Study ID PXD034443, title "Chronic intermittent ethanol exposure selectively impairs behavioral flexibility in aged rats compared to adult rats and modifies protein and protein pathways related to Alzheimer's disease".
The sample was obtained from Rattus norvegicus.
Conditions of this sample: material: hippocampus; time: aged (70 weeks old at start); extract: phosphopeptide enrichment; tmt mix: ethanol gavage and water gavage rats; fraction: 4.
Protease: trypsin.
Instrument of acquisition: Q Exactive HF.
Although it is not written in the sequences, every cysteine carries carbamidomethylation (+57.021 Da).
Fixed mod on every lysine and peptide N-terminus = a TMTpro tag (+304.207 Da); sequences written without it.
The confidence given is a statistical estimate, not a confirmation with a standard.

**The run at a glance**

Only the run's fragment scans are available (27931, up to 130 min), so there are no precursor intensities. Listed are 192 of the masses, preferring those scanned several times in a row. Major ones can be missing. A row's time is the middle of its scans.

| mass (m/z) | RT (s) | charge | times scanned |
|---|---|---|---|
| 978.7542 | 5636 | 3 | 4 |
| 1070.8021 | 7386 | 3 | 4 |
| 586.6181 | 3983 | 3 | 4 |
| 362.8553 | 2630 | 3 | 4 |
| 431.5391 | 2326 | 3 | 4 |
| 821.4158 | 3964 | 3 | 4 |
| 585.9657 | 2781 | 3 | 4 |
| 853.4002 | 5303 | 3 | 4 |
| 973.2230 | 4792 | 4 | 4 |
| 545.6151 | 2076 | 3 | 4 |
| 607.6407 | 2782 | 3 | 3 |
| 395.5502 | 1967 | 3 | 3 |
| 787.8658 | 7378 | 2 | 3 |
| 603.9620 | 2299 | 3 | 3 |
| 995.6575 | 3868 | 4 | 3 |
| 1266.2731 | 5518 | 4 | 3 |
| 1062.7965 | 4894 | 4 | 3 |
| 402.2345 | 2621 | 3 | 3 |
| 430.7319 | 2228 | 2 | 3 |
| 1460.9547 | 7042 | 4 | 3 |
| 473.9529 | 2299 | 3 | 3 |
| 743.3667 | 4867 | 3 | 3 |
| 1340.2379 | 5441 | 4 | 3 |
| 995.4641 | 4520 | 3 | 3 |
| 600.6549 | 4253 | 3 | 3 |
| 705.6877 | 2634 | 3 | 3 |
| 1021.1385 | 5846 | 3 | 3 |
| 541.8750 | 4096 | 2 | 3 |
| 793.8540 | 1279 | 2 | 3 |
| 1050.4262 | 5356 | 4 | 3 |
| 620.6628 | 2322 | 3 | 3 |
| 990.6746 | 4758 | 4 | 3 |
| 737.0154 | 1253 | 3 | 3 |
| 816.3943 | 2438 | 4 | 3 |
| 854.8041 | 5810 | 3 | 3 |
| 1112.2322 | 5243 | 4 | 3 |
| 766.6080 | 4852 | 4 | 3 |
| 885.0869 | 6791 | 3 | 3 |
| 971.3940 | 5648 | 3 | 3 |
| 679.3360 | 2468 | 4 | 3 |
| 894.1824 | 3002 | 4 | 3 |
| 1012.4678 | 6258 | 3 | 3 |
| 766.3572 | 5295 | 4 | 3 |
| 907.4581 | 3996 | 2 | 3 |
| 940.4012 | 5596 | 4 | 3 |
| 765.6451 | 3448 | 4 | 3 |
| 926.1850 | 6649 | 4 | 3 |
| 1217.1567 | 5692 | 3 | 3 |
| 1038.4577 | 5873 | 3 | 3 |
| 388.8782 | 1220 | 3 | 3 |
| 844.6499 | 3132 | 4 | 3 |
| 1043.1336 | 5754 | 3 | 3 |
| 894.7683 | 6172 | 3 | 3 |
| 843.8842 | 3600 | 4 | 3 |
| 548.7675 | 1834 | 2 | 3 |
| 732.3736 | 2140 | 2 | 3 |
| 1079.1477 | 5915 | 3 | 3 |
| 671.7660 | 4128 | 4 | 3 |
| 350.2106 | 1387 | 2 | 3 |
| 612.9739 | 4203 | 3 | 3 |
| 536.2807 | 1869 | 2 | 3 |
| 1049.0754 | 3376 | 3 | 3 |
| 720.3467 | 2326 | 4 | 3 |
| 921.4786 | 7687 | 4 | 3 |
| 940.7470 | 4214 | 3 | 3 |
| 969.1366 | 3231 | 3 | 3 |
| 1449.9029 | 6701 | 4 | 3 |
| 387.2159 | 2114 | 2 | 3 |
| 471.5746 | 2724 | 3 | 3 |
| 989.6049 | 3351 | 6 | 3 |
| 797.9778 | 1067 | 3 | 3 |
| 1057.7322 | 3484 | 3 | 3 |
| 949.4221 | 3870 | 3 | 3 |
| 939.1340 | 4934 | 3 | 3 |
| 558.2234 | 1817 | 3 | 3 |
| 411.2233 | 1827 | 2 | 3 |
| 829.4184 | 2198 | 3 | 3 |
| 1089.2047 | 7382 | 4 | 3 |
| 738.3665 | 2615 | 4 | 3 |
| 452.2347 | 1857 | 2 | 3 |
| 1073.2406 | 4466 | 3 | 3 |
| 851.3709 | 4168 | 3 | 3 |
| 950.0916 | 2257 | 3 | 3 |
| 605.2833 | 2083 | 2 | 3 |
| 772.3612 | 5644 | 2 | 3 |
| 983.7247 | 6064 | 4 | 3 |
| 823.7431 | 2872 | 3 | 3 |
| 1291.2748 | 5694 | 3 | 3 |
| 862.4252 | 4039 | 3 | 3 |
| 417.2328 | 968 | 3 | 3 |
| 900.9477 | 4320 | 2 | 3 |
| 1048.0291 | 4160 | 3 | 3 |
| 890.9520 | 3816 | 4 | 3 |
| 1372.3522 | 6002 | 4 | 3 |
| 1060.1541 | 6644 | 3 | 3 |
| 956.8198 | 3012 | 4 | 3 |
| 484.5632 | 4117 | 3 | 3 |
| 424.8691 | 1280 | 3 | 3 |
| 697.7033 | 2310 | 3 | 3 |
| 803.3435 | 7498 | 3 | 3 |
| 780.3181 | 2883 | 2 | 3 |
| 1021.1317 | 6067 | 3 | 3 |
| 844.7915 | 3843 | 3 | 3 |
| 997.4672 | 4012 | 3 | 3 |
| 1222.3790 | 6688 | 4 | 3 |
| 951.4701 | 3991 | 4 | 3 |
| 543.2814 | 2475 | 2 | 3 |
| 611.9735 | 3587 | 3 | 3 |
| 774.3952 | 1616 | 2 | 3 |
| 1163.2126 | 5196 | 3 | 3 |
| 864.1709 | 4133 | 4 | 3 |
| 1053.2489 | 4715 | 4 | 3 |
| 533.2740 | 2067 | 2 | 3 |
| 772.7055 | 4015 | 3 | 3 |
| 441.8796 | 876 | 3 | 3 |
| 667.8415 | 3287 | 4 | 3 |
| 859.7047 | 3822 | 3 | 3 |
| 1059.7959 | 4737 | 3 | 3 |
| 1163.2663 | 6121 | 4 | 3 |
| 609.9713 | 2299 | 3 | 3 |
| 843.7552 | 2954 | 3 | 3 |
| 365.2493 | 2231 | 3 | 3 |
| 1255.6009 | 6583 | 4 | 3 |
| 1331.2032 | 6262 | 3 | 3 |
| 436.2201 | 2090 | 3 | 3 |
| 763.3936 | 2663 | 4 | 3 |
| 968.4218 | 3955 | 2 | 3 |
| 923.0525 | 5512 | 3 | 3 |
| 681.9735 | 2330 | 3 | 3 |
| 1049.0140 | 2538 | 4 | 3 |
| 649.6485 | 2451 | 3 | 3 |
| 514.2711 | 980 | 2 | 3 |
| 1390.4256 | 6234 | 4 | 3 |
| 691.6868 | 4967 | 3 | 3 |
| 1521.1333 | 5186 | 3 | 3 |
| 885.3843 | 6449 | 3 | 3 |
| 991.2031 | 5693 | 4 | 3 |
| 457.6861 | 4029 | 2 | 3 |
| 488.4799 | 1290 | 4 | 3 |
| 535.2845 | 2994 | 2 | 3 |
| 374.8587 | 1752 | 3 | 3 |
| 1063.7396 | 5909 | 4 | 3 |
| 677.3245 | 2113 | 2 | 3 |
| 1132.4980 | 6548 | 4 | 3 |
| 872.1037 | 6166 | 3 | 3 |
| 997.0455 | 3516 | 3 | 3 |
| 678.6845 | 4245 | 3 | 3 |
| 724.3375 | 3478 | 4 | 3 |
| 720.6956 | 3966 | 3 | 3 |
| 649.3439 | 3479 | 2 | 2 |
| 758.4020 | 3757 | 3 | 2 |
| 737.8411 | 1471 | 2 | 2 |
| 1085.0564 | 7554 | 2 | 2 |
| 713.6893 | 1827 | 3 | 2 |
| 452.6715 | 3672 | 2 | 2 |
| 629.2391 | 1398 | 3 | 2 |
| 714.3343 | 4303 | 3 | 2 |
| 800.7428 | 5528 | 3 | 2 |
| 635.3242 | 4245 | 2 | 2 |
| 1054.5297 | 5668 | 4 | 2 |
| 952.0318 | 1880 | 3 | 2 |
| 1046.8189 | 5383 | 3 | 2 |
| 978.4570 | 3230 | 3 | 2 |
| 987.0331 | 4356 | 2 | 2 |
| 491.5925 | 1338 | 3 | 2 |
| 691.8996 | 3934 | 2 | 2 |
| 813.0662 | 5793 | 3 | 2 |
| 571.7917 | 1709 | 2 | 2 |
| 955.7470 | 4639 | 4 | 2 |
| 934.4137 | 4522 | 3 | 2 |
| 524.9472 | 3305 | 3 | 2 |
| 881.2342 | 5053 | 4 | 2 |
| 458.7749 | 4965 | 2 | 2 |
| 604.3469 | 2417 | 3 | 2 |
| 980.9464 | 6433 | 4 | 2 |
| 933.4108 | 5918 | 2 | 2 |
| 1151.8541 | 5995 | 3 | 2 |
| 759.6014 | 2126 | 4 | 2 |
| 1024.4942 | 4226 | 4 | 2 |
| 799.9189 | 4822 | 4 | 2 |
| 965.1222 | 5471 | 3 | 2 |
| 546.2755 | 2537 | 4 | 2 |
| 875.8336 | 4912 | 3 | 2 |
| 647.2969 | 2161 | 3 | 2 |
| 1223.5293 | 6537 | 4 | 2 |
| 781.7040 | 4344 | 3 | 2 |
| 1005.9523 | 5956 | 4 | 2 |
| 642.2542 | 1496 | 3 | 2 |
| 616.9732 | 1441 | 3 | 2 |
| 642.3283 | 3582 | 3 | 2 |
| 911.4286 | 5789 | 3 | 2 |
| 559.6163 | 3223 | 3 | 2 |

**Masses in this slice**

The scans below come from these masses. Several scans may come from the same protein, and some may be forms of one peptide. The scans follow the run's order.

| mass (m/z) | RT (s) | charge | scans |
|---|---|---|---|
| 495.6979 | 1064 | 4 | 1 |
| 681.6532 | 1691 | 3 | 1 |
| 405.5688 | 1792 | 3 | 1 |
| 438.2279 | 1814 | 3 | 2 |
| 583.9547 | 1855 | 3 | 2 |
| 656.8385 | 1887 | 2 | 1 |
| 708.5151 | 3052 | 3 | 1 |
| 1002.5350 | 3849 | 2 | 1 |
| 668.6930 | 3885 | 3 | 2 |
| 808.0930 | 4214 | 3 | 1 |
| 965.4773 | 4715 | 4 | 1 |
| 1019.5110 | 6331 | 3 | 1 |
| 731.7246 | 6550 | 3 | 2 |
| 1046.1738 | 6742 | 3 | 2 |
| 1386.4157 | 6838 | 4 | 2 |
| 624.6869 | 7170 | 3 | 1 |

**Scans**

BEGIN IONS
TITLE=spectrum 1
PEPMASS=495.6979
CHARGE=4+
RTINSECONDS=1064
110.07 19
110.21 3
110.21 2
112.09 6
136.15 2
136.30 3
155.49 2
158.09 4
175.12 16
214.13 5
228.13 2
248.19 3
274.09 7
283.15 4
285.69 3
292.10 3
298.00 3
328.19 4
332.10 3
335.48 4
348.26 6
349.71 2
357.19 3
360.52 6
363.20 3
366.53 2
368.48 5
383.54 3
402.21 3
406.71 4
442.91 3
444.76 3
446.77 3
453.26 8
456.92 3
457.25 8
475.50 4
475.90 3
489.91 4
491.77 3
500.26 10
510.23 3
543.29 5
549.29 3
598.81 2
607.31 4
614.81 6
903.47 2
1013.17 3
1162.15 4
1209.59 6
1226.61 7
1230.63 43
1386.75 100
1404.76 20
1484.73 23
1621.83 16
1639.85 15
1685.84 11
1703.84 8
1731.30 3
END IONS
Peak assignments: none made
Candidate sequences: no confident match

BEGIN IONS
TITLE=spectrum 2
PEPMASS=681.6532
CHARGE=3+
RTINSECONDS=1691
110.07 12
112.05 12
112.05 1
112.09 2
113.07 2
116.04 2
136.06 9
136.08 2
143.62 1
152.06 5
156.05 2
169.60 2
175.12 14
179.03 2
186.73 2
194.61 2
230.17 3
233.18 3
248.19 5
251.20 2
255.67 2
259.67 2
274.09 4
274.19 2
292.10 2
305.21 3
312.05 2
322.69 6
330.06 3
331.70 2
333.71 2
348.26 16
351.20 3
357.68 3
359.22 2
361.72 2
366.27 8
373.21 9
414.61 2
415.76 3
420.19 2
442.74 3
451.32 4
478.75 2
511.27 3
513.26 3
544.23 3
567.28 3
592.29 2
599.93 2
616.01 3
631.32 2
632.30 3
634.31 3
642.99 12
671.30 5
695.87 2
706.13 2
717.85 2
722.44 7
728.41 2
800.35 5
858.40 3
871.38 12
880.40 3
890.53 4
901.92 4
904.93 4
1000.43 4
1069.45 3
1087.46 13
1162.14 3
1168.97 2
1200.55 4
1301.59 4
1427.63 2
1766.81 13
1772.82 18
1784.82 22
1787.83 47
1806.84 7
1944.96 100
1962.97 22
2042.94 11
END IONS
Peak assignments: 110.07 (imm(H)) | 112.09 (imm(R-NH3)) | 175.12 (y1) | 259.67 (b2++) | 305.21 (cleaved tag) | 322.69 (b4-H3PO4++) | 373.21 (b5-H3PO4++) | 478.75 (b6++) | 511.27 (y4) | 513.26 (b7-H2O++) | 544.23 (y9++) | 671.30 (y5) | 717.85 (b11-H3PO4++) | 800.35 (y6) | 871.38 (y7) | 1000.43 (y8) | 1069.45 (y9-H2O) | 1087.46 (y9) | 1200.55 (y10) | 1301.59 (y11) | 1427.63 (y13-H3PO4) | 2042.94 (precursor)
Candidate sequences:
- GRGS(ph)TISEAECHQAR (confidence 0.95)

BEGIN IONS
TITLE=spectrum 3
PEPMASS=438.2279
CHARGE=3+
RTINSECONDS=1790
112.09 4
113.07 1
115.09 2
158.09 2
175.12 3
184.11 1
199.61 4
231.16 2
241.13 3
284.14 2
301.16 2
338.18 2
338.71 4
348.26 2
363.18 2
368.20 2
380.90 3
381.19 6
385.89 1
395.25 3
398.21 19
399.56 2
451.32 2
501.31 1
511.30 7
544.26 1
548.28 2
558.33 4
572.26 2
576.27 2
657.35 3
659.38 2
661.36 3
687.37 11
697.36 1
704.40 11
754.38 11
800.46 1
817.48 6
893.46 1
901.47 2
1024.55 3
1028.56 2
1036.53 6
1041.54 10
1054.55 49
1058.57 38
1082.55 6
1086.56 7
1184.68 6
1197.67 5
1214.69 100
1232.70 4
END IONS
Peak assignments: 112.09 (imm(R-NH3)) | 158.09 (y1-NH3) | 175.12 (y1) | 199.61 (y4-H3PO4++) | 231.16 (b1++) | 301.16 (y3-H3PO4) | 398.21 (y4-H3PO4) | 501.31 (b2-NH3) | 511.30 (y5-H3PO4) | 558.33 (b3-NH3) | 687.37 (b4-NH3) | 697.36 (y7-H3PO4) | 704.40 (b4) | 754.38 (y8-H3PO4) | 800.46 (b5-NH3) | 817.48 (b5)
Candidate sequences:
- RGGELPGS(ph)R (confidence 0.99)

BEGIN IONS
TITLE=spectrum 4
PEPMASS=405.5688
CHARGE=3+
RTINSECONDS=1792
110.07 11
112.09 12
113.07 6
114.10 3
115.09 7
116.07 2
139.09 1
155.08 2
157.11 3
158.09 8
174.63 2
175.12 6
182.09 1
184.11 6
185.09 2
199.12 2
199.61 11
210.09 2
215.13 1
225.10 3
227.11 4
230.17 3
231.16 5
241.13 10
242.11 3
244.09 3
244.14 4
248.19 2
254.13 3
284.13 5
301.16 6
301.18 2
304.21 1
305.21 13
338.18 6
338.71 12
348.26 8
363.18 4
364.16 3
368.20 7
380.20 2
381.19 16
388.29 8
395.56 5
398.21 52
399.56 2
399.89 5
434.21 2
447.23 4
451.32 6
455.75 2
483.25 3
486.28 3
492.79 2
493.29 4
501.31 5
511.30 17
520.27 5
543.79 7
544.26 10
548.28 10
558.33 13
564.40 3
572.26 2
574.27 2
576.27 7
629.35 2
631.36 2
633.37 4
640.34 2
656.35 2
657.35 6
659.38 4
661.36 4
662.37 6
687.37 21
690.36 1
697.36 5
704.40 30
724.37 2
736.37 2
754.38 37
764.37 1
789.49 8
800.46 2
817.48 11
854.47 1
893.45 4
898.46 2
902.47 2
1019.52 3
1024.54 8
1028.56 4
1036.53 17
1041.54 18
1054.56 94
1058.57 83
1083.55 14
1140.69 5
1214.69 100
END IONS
Compared with scan 3, this peptide measures about 97.98 Da lighter. Recurring here: that scan's b1++, b4, b5 and y1.
Peak assignments: 112.09 (imm(R-NH3)) | 157.11 (y1-H2O) | 158.09 (y1-NH3) | 175.12 (y1) | 199.61 (y4++) | 227.11 (y2-NH3) | 231.16 (b1++) | 244.09 (internal GGE) | 244.14 (y2) | 284.13 (y3-NH3) | 301.16 (y3) | 305.21 (cleaved tag) | 380.20 (y4-H2O) | 381.19 (y4-NH3) | 398.21 (y4) | 399.56 (precursor-H2O+++) | 399.89 (precursor-NH3+++) | 486.28 (b7++) | 493.29 (y5-H2O) | 501.31 (b2-NH3) | 511.30 (y5) | 558.33 (b3-NH3) | 640.34 (y6) | 687.37 (b4-NH3) | 697.36 (y7) | 704.40 (b4) | 736.37 (y8-H2O) | 754.38 (y8) | 789.49 (a5) | 800.46 (b5-NH3) | 817.48 (b5) | 1214.69 (precursor)
Candidate sequences:
- RGGELPGS(-h2o)R (confidence 0.90)

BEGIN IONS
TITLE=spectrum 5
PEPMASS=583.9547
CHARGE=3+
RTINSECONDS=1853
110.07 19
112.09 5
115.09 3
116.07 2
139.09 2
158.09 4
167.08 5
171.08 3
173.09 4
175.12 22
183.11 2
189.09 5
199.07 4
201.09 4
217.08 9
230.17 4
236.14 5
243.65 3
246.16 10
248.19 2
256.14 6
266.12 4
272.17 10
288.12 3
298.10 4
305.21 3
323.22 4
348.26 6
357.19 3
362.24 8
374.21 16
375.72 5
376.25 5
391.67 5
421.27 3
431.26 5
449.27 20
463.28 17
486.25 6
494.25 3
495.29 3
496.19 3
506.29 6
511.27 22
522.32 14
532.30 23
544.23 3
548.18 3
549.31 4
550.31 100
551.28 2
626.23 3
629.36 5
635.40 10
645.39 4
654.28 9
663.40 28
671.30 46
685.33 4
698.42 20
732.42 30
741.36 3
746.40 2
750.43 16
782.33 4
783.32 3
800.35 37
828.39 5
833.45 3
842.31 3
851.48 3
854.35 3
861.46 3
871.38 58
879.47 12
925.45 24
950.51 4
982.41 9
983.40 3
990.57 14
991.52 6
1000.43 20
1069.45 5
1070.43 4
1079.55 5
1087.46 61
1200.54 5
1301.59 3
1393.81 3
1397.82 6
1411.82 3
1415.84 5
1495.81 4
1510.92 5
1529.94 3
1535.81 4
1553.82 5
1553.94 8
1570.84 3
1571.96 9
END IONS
Compared with scan 2, this peptide measures about 293.10 Da lighter. The peaks in common include scan 2's y5, y6, y7, y8, y9, y9++, y10 and y11.
Peak assignments: 110.07 (imm(H)) | 112.09 (imm(R-NH3)) | 158.09 (y1-NH3) | 171.08 (internal ST-H2O) | 173.09 (internal EA-CO) | 175.12 (y1) | 189.09 (internal ST) | 199.07 (internal SE-H2O) | 201.09 (internal EA) | 217.08 (internal SE) | 246.16 (y2) | 256.14 (y4++) | 266.12 (internal HQ) | 288.12 (internal SEA) | 298.10 (internal CH) | 305.21 (cleaved tag) | 357.19 (y3-NH3) | 362.24 (b1) | 374.21 (y3) | 391.67 (y6-H2O++) | 421.27 (a2) | 431.26 (b2-H2O) | 449.27 (b2) | 494.25 (y4-NH3) | 511.27 (y4) | 522.32 (a3) | 532.30 (b3-H2O) | 544.23 (y9++) | 550.31 (b3) | 635.40 (a4) | 645.39 (b4-H2O) | 654.28 (y5-NH3) | 663.40 (b4) | 671.30 (y5) | 732.42 (b5-H2O) | 750.43 (b5) | 782.33 (y6-H2O) | 783.32 (y6-NH3) | 800.35 (y6) | 851.48 (a6) | 854.35 (y7-NH3) | 861.46 (b6-H2O) | 871.38 (y7) | 879.47 (b6) | 950.51 (b7) | 982.41 (y8-H2O) | 983.40 (y8-NH3) | 1000.43 (y8) | 1069.45 (y9-H2O) | 1070.43 (y9-NH3) | 1079.55 (b8) | 1087.46 (y9) | 1200.54 (y10) | 1301.59 (y11)
Candidate sequences:
- GSTISEAECHQAR (confidence 0.99)

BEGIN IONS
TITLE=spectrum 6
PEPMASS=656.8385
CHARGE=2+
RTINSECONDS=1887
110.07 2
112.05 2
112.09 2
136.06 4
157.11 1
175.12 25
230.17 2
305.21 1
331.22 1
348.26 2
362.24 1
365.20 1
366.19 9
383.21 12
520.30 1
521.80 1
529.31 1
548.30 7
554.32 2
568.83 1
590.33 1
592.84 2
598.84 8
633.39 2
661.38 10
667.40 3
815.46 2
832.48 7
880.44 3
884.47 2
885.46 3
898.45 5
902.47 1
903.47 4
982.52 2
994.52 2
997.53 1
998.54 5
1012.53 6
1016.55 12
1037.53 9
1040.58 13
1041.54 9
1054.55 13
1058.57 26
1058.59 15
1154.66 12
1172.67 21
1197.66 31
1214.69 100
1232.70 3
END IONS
Peak assignments: 112.09 (imm(R-NH3)) | 157.11 (y1-H2O) | 175.12 (y1) | 305.21 (cleaved tag) | 331.22 (y2) | 362.24 (b1) | 520.30 (a3) | 548.30 (b3) | 554.32 (y5-H3PO4) | 633.39 (a4) | 661.38 (b4) | 667.40 (y6-H3PO4) | 815.46 (b6) | 1040.58 (b8-H3PO4)
Candidate sequences:
- GGELPGS(ph)RR (confidence 0.99)

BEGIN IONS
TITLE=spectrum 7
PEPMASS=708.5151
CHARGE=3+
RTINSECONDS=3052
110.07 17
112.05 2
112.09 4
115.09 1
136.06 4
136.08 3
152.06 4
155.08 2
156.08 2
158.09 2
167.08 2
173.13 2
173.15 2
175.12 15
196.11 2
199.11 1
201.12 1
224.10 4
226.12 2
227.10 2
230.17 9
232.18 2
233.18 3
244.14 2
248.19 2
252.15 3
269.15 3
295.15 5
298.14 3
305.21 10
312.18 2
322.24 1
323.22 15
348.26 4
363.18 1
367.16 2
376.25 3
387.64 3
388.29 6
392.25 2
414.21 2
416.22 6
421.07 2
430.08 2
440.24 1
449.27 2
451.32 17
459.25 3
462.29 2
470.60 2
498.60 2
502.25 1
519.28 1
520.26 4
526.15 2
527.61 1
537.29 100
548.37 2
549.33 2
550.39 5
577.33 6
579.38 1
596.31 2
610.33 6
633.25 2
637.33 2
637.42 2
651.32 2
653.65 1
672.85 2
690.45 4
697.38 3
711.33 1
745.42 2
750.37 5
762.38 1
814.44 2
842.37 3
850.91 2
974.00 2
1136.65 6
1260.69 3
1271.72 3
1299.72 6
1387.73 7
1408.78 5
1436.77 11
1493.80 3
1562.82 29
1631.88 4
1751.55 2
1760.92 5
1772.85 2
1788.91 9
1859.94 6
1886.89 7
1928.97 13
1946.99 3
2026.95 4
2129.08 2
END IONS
Peak assignments: none made
Candidate sequences: unknown

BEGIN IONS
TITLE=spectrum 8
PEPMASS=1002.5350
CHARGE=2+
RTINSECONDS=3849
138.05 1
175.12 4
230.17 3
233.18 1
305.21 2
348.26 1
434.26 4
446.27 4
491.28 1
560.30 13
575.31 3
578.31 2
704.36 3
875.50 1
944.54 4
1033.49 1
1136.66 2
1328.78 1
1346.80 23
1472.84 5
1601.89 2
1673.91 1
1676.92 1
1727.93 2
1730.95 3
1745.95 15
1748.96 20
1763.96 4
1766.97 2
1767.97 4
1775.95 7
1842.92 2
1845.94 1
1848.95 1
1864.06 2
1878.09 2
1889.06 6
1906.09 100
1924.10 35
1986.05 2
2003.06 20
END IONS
Peak assignments: 175.12 (y1) | 305.21 (cleaved tag) | 434.26 (b1) | 446.27 (y4) | 491.28 (b2) | 560.30 (b3-H3PO4) | 575.31 (y5) | 704.36 (y6) | 1136.66 (y7) | 1328.78 (y9-H2O) | 1346.80 (y9) | 1472.84 (y11-H3PO4)
Candidate sequences:
- EGS(ph)PLKEESLAR (confidence 0.99)

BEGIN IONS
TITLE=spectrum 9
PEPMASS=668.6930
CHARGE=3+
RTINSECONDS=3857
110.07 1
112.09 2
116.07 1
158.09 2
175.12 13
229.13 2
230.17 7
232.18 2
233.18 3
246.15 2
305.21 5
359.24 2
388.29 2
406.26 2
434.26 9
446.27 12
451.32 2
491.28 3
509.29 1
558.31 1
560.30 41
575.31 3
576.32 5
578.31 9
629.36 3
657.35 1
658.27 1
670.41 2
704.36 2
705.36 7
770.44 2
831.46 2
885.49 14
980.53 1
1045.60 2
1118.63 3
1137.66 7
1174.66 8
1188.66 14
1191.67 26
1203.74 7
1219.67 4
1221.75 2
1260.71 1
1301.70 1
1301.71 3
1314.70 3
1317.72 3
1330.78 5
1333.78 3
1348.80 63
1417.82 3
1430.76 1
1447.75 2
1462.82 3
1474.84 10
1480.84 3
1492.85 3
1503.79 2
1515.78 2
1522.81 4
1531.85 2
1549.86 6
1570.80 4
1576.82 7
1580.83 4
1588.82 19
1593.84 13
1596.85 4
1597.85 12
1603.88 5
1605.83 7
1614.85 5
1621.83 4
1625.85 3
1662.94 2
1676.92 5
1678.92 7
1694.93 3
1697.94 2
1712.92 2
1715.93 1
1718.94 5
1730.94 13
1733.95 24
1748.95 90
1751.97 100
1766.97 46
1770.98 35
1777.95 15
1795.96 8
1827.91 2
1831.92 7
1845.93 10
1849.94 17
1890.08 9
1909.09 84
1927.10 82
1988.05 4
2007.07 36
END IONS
Same neutral mass as scan 8, in a different charge state and at about the same time. Recurring here: that scan's b1, b2, y1, y4, y5 and y6.
Peak assignments: 112.09 (imm(R-NH3)) | 158.09 (y1-NH3) | 175.12 (y1) | 229.13 (y2-NH3) | 246.15 (y2) | 305.21 (cleaved tag) | 359.24 (y3) | 406.26 (a1) | 434.26 (b1) | 446.27 (y4) | 491.28 (b2) | 560.30 (b3-H3PO4) | 575.31 (y5) | 657.35 (b4-H3PO4) | 658.27 (b3) | 704.36 (y6) | 770.44 (b5-H3PO4) | 1570.80 (y11)
Candidate sequences:
- EGS(ph)PLKEESLAR (confidence 0.90)

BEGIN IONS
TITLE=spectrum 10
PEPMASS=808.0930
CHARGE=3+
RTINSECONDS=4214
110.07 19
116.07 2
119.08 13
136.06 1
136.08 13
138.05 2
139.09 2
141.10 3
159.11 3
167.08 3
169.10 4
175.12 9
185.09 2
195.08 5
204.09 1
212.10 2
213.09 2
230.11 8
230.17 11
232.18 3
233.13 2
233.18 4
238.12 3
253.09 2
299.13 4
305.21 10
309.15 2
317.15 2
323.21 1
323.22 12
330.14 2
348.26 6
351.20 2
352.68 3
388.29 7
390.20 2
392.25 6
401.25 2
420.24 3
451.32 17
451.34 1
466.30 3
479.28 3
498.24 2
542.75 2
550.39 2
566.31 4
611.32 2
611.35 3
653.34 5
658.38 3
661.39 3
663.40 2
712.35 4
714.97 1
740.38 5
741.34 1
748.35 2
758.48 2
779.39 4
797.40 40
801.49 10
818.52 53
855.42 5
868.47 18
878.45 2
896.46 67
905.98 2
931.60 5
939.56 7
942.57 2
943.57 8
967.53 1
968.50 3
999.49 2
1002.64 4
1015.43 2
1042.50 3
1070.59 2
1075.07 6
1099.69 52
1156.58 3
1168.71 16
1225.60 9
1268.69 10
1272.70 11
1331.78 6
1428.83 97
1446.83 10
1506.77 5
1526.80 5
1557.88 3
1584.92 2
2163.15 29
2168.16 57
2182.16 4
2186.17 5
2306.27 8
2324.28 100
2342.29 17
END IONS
Peak assignments: 136.08 (imm(Y)) | 141.10 (internal PA-CO) | 169.10 (internal PA) | 175.12 (y1) | 212.10 (internal PN) | 305.21 (cleaved tag) | 392.25 (b1) | 401.25 (y4-NH3++) | 466.30 (y5++) | 479.28 (b2) | 566.31 (b3) | 653.34 (b4) | 740.38 (b5) | 779.39 (b6-H2O) | 797.40 (b6) | 801.49 (y4-NH3) | 818.52 (y4) | 868.47 (a7) | 878.45 (b7-H2O) | 896.46 (b7) | 931.60 (y5) | 1002.64 (y6) | 1099.69 (y7) | 1156.58 (b9) | 1168.71 (y8-H3PO4) | 1225.60 (b10-H3PO4) | 1331.78 (y9-H3PO4) | 1428.83 (y10-H3PO4) | 1506.77 (b13-H3PO4) | 1526.80 (y10) | 1584.92 (y12-H3PO4)
Candidate sequences:
- SSSSSGVPYS(ph)PAIPNKR (confidence 0.99)

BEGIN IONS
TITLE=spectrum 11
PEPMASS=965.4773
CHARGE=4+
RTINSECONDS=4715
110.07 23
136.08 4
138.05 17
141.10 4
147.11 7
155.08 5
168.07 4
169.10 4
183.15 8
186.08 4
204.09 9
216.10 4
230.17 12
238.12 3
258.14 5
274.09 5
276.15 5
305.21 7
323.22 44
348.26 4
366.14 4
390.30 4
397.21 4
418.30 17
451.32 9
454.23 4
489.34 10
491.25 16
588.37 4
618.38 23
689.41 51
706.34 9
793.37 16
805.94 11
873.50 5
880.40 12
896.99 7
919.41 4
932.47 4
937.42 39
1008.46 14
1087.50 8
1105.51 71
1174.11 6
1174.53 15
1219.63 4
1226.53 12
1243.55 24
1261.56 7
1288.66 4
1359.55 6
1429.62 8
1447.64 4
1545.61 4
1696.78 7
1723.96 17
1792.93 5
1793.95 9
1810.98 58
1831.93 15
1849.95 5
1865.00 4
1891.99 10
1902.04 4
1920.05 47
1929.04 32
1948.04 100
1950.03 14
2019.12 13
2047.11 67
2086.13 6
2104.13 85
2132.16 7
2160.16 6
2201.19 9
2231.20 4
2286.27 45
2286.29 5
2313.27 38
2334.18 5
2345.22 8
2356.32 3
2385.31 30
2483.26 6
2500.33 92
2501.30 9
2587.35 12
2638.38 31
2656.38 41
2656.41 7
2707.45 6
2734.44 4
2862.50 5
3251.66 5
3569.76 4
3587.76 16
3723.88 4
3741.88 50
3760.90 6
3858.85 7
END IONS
Peak assignments: 110.07 (imm(H)) | 305.21 (cleaved tag) | 390.30 (a1) | 418.30 (b1) | 451.32 (y1) | 489.34 (b2) | 618.38 (b3) | 689.41 (b4) | 873.50 (b6) | 1219.63 (b9) | 1288.66 (b10-H2O) | 3858.85 (precursor)
Candidate sequences:
- LAEAPSCSVSISHVGPIADSSPAGSSSQS(ph)QEK (confidence 0.20)
- LAEAPSCSVS(ph)ISHVGPIADSSPAGSSSQSQEK (confidence 0.10)
- LAEAPSCSVSISHVGPIADSS(ph)PAGSSSQSQEK (confidence 0.10)
- LAEAPSCSVSIS(ph)HVGPIADSSPAGSSSQSQEK (confidence 0.05)

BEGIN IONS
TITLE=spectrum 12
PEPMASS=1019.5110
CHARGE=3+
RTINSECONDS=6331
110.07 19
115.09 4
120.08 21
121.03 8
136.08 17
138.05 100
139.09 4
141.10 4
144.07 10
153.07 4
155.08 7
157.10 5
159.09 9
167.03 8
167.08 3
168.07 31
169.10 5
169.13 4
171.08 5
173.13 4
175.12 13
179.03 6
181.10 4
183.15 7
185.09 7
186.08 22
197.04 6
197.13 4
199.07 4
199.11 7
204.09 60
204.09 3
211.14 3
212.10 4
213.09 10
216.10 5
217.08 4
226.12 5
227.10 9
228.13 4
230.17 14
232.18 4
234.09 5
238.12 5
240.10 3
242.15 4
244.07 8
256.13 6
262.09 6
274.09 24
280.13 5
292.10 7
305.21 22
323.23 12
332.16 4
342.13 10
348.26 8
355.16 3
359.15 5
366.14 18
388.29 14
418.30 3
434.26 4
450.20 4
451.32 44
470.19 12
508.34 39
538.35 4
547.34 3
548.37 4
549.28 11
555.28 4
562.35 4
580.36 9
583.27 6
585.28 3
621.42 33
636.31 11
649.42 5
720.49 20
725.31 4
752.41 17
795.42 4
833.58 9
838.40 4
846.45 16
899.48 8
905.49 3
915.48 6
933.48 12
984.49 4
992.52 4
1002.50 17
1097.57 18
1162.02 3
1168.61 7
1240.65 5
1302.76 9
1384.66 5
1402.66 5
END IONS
Peak assignments: 238.12 (internal PGT-H2O) | 256.13 (internal PGT) | 305.21 (cleaved tag) | 342.13 (internal PDE) | 434.26 (b1) | 451.32 (y1) | 470.19 (internal PDEQ) | 508.34 (y2) | 549.28 (b2) | 583.27 (internal PDEQL) | 621.42 (y3) | 636.31 (b3) | 720.49 (y4) | 833.58 (y5) | 846.45 (b5) | 905.49 (a6) | 915.48 (b6-H2O) | 933.48 (b6) | 1002.50 (b7-H3PO4) | 1302.76 (y9)
Candidate sequences:
- EDSPLSS(ph)PSSQPGTPDEQLVLGK (confidence 0.60)
- EDSPLSSPSSQPGT(ph)PDEQLVLGK (confidence 0.25)
- EDSPLSSPS(ph)SQPGTPDEQLVLGK (confidence 0.05)
- EDSPLSSPSS(ph)QPGTPDEQLVLGK (confidence 0.05)

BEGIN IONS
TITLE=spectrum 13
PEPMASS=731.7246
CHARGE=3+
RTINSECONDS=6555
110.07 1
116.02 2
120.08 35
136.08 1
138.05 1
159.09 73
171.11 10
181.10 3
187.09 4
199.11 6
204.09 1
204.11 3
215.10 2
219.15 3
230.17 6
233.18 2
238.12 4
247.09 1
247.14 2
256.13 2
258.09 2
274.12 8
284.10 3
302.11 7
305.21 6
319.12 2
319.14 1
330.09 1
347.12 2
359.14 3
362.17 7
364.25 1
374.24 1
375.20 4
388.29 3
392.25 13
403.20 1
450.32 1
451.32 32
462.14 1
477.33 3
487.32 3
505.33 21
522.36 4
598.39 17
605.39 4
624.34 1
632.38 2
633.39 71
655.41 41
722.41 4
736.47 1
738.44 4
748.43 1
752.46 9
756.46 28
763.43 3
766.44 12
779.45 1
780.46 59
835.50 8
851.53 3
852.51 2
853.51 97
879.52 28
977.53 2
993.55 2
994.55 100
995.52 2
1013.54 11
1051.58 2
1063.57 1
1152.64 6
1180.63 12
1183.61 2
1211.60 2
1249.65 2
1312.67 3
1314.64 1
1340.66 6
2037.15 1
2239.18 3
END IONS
Peak assignments: 120.08 (imm(F)) | 159.09 (imm(W)) | 171.11 (internal PT-CO) | 181.10 (internal PT-H2O) | 199.11 (internal PT) | 215.10 (internal VD) | 219.15 (internal FV-CO) | 238.12 (internal PTG-H2O) | 247.14 (internal FV) | 256.13 (internal PTG) | 258.09 (internal CP) | 274.12 (internal DW-CO) | 302.11 (internal DW) | 305.21 (cleaved tag) | 319.12 (internal WC-CO) | 347.12 (internal WC) | 359.14 (internal CPT) | 362.17 (internal FVD) | 364.25 (a1) | 375.20 (internal QFV) | 392.25 (b1) | 403.20 (internal PTGF) | 451.32 (y1) | 462.14 (internal DWC) | 477.33 (a2) | 487.32 (b2-H2O) | 505.33 (b2) | 598.39 (y2) | 605.39 (a3) | 633.39 (b3) | 655.41 (y3) | 738.44 (y4-H2O) | 752.46 (a4) | 756.46 (y4) | 763.43 (b4-NH3) | 780.46 (b4) | 835.50 (y5-H2O) | 851.53 (a5) | 853.51 (y5) | 879.52 (b5) | 977.53 (b6-NH3) | 994.55 (b6) | 995.52 (y6-H2O) | 1013.54 (y6) | 1152.64 (a7) | 1180.63 (b7) | 1312.67 (a8) | 1314.64 (y8) | 1340.66 (b8)
Candidate sequences:
- SIQFVDWCPTGFK (confidence 0.99)

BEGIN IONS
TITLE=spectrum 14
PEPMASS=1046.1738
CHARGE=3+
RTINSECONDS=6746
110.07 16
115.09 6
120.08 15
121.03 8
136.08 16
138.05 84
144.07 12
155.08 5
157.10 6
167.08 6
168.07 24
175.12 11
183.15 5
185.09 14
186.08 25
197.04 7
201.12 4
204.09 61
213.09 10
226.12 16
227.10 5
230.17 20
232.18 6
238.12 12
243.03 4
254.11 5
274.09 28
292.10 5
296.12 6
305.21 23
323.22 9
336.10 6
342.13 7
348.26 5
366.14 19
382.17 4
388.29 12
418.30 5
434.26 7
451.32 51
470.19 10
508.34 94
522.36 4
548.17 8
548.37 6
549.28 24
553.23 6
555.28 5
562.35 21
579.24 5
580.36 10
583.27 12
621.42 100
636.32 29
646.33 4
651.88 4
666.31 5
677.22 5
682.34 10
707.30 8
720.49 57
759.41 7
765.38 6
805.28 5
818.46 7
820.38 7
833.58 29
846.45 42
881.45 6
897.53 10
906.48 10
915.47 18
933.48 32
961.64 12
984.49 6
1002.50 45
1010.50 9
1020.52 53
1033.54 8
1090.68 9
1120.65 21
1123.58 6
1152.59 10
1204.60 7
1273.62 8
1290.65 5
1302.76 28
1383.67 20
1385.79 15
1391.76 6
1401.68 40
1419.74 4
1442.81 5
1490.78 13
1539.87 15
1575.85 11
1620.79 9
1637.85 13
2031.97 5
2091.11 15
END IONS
Peak assignments: 155.08 (internal PG) | 157.10 (internal SP-CO) | 167.08 (internal SP-H2O) | 185.09 (internal SP) | 201.12 (internal LS) | 213.09 (internal PD) | 226.12 (internal QP) | 305.21 (cleaved tag) | 336.10 (internal PGT(ph)) | 342.13 (internal PDE) | 434.26 (b1) | 451.32 (y1) | 470.19 (internal PDEQ) | 508.34 (y2) | 548.17 (internal PGT(ph)PD) | 549.28 (b2) | 583.27 (internal PDEQL) | 621.42 (y3) | 636.32 (b3) | 651.88 (y9++) | 677.22 (internal PGT(ph)PDE) | 682.34 (internal PDEQLV) | 720.49 (y4) | 818.46 (a5) | 833.58 (y5) | 846.45 (b5) | 915.47 (b6-H2O) | 933.48 (b6) | 961.64 (y6) | 1002.50 (b7-H2O) | 1020.52 (b7) | 1090.68 (y7) | 1204.60 (b9) | 1273.62 (b10-H3PO4) | 1302.76 (y9) | 1385.79 (y10-H3PO4) | 1401.68 (b11-H3PO4) | 1442.81 (y11-H3PO4) | 1539.87 (y12-H3PO4) | 1637.85 (y12)
Candidate sequences:
- EDSPLSSPSS(ph)QPGT(ph)PDEQLVLGK (confidence 0.90)
- EDSPLSSPS(ph)SQPGT(ph)PDEQLVLGK (confidence 0.10)

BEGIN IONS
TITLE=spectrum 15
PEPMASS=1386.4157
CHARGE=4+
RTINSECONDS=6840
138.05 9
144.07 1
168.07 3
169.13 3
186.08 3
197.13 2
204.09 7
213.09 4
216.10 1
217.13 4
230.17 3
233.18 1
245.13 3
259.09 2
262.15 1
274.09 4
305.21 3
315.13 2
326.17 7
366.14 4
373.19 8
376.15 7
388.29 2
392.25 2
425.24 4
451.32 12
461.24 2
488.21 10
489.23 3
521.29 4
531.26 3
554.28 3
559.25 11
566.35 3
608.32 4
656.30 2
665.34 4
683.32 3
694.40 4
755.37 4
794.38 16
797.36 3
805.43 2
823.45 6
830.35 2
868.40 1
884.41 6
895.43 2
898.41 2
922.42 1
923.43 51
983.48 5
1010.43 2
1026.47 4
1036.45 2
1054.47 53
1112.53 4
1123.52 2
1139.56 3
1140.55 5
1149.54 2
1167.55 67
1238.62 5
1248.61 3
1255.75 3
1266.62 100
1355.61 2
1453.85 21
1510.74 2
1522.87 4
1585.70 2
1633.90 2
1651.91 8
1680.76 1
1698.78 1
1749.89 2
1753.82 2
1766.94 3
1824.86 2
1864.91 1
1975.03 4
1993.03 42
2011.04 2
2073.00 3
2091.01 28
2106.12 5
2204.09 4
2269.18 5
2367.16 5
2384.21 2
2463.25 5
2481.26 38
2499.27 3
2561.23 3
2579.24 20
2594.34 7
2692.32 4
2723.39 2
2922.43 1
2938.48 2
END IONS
Peak assignments: 169.13 (internal VP-CO) | 197.13 (internal VP) | 213.09 (internal PD) | 216.10 (internal NT) | 217.13 (internal PF-CO) | 245.13 (internal PF) | 259.09 (internal EE) | 305.21 (cleaved tag) | 315.13 (internal QDA) | 326.17 (internal PVE) | 373.19 (internal PFQ) | 376.15 (internal PDY) | 392.25 (b1) | 425.24 (internal PVEV) | 451.32 (y1) | 488.21 (internal PFQD) | 489.23 (internal LPDY) | 521.29 (b2) | 554.28 (internal PVEVE) | 559.25 (internal PFQDA) | 566.35 (y2) | 608.32 (b3) | 656.30 (internal PFQDAP) | 665.34 (b4) | 683.32 (internal PVEVEE) | 694.40 (y3) | 794.38 (b5) | 805.43 (y4-H2O) | 823.45 (y4) | 895.43 (a6) | 923.43 (b6) | 1026.47 (a7) | 1036.45 (b7-H2O) | 1054.47 (b7) | 1139.56 (a8) | 1149.54 (b8-H2O) | 1167.55 (b8) | 1238.62 (a9) | 1248.61 (b9-H2O) | 1255.75 (y5) | 1266.62 (b9) | 1453.85 (y7) | 1510.74 (b11) | 1522.87 (y8-H3PO4) | 1651.91 (y9-H3PO4) | 1749.89 (y9) | 1753.82 (b13) | 1766.94 (y10-H3PO4) | 1824.86 (b14) | 1864.91 (y10) | 1993.03 (y12-H3PO4) | 2073.00 (y12-H2O) | 2091.01 (y12) | 2106.12 (y13-H3PO4) | 2204.09 (y13) | 2269.18 (y14-H3PO4) | 2367.16 (y14) | 2384.21 (y15-H3PO4) | 2481.26 (y16-H3PO4) | 2561.23 (y16-H2O) | 2579.24 (y16) | 2594.34 (y17-H3PO4) | 2692.32 (y17) | 2723.39 (y18-H3PO4) | 2922.43 (y19) | 2938.48 (y20-H3PO4)
Candidate sequences:
- SESGEEMLVPFQDAPVEVEENTELPDYLPEDES(ph)PTKEQDK (confidence 0.99)

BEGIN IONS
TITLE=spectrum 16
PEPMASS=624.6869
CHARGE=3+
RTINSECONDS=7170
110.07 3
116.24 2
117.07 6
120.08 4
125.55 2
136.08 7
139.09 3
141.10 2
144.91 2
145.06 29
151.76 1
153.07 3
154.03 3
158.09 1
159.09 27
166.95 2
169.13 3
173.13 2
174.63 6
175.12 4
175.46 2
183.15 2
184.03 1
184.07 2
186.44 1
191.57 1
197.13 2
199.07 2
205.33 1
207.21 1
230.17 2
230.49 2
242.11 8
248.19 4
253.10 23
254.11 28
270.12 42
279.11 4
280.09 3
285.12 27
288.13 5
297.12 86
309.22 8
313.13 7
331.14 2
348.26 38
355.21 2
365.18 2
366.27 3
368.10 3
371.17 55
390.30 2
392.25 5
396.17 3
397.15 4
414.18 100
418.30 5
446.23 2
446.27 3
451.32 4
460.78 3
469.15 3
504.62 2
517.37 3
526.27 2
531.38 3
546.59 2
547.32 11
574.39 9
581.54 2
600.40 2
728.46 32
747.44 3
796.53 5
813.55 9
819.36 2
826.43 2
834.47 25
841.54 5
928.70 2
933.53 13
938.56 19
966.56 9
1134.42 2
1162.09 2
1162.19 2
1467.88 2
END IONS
Peak assignments: 158.09 (y1-NH3) | 175.12 (y1) | 390.30 (a1) | 418.30 (b1) | 446.27 (y4) | 531.38 (b2) | 547.32 (y5) | 600.40 (b3-H3PO4) | 728.46 (b4-H3PO4) | 747.44 (y7) | 826.43 (b4) | 834.47 (y8) | 841.54 (b5-H3PO4) | 933.53 (y9)
Candidate sequences:
- LIS(ph)QIVSSITASLR (confidence 0.90)

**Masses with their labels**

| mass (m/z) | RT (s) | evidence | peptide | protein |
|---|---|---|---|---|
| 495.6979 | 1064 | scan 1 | unassigned | - |
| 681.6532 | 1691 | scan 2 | GRGS(ph)TISEAECHQAR | Phf24 |
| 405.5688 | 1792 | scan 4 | RGGELPGS(-h2o)R | Phf24 |
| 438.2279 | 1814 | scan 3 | RGGELPGS(ph)R | Phf24 |
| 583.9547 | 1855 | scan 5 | GSTISEAECHQAR | Phf24 |
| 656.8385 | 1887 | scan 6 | GGELPGS(ph)RR | Phf24 |
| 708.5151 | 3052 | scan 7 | unassigned | - |
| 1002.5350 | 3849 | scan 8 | EGS(ph)PLKEESLAR | Ermn |
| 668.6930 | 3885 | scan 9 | EGS(ph)PLKEESLAR | Ermn |
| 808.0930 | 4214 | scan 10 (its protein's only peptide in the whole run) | SSSSSGVPYS(ph)PAIPNKR | Exoc7 (rests on one peptide) |
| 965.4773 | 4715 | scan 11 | LAEAPSCSVSISHVGPIADSSPAGSSSQS(ph)QEK (only a guess) | Phf24, if the peptide is right |
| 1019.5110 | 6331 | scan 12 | EDSPLSS(ph)PSSQPGTPDEQLVLGK (site uncertain) | Ermn |
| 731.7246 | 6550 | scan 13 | SIQFVDWCPTGFK | Tuba1b (or a close relative) |
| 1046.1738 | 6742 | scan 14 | EDSPLSSPSS(ph)QPGT(ph)PDEQLVLGK (site uncertain) | Ermn |
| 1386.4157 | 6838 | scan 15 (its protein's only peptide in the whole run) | SESGEEMLVPFQDAPVEVEENTELPDYLPEDES(ph)PTKEQDK | Armc1 (rests on one peptide) |
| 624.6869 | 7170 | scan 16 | LIS(ph)QIVSSITASLR | Tuba1b (or a close relative) |

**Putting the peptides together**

- Scans 2, 3, 4, 5 and 6: 4 peptides of PHD finger protein 24 (Phf24, A0A8I6GMB9). These scans cover residues 36-45 and 306-320 of its 400 residues. Scan 11 may belong here too.
- Scans 8, 9, 12 and 14: 2 peptides of Ermin (Ermn, Q5RJL0). These scans cover residues 210-244 of its 282 residues.
- Scans 13 and 16: 2 peptides of Tubulin alpha-1B chain (Tuba1b, Q6P9V9). These scans cover residues 230-243 and 340-352 of its 451 residues. Each could also come from a close relative.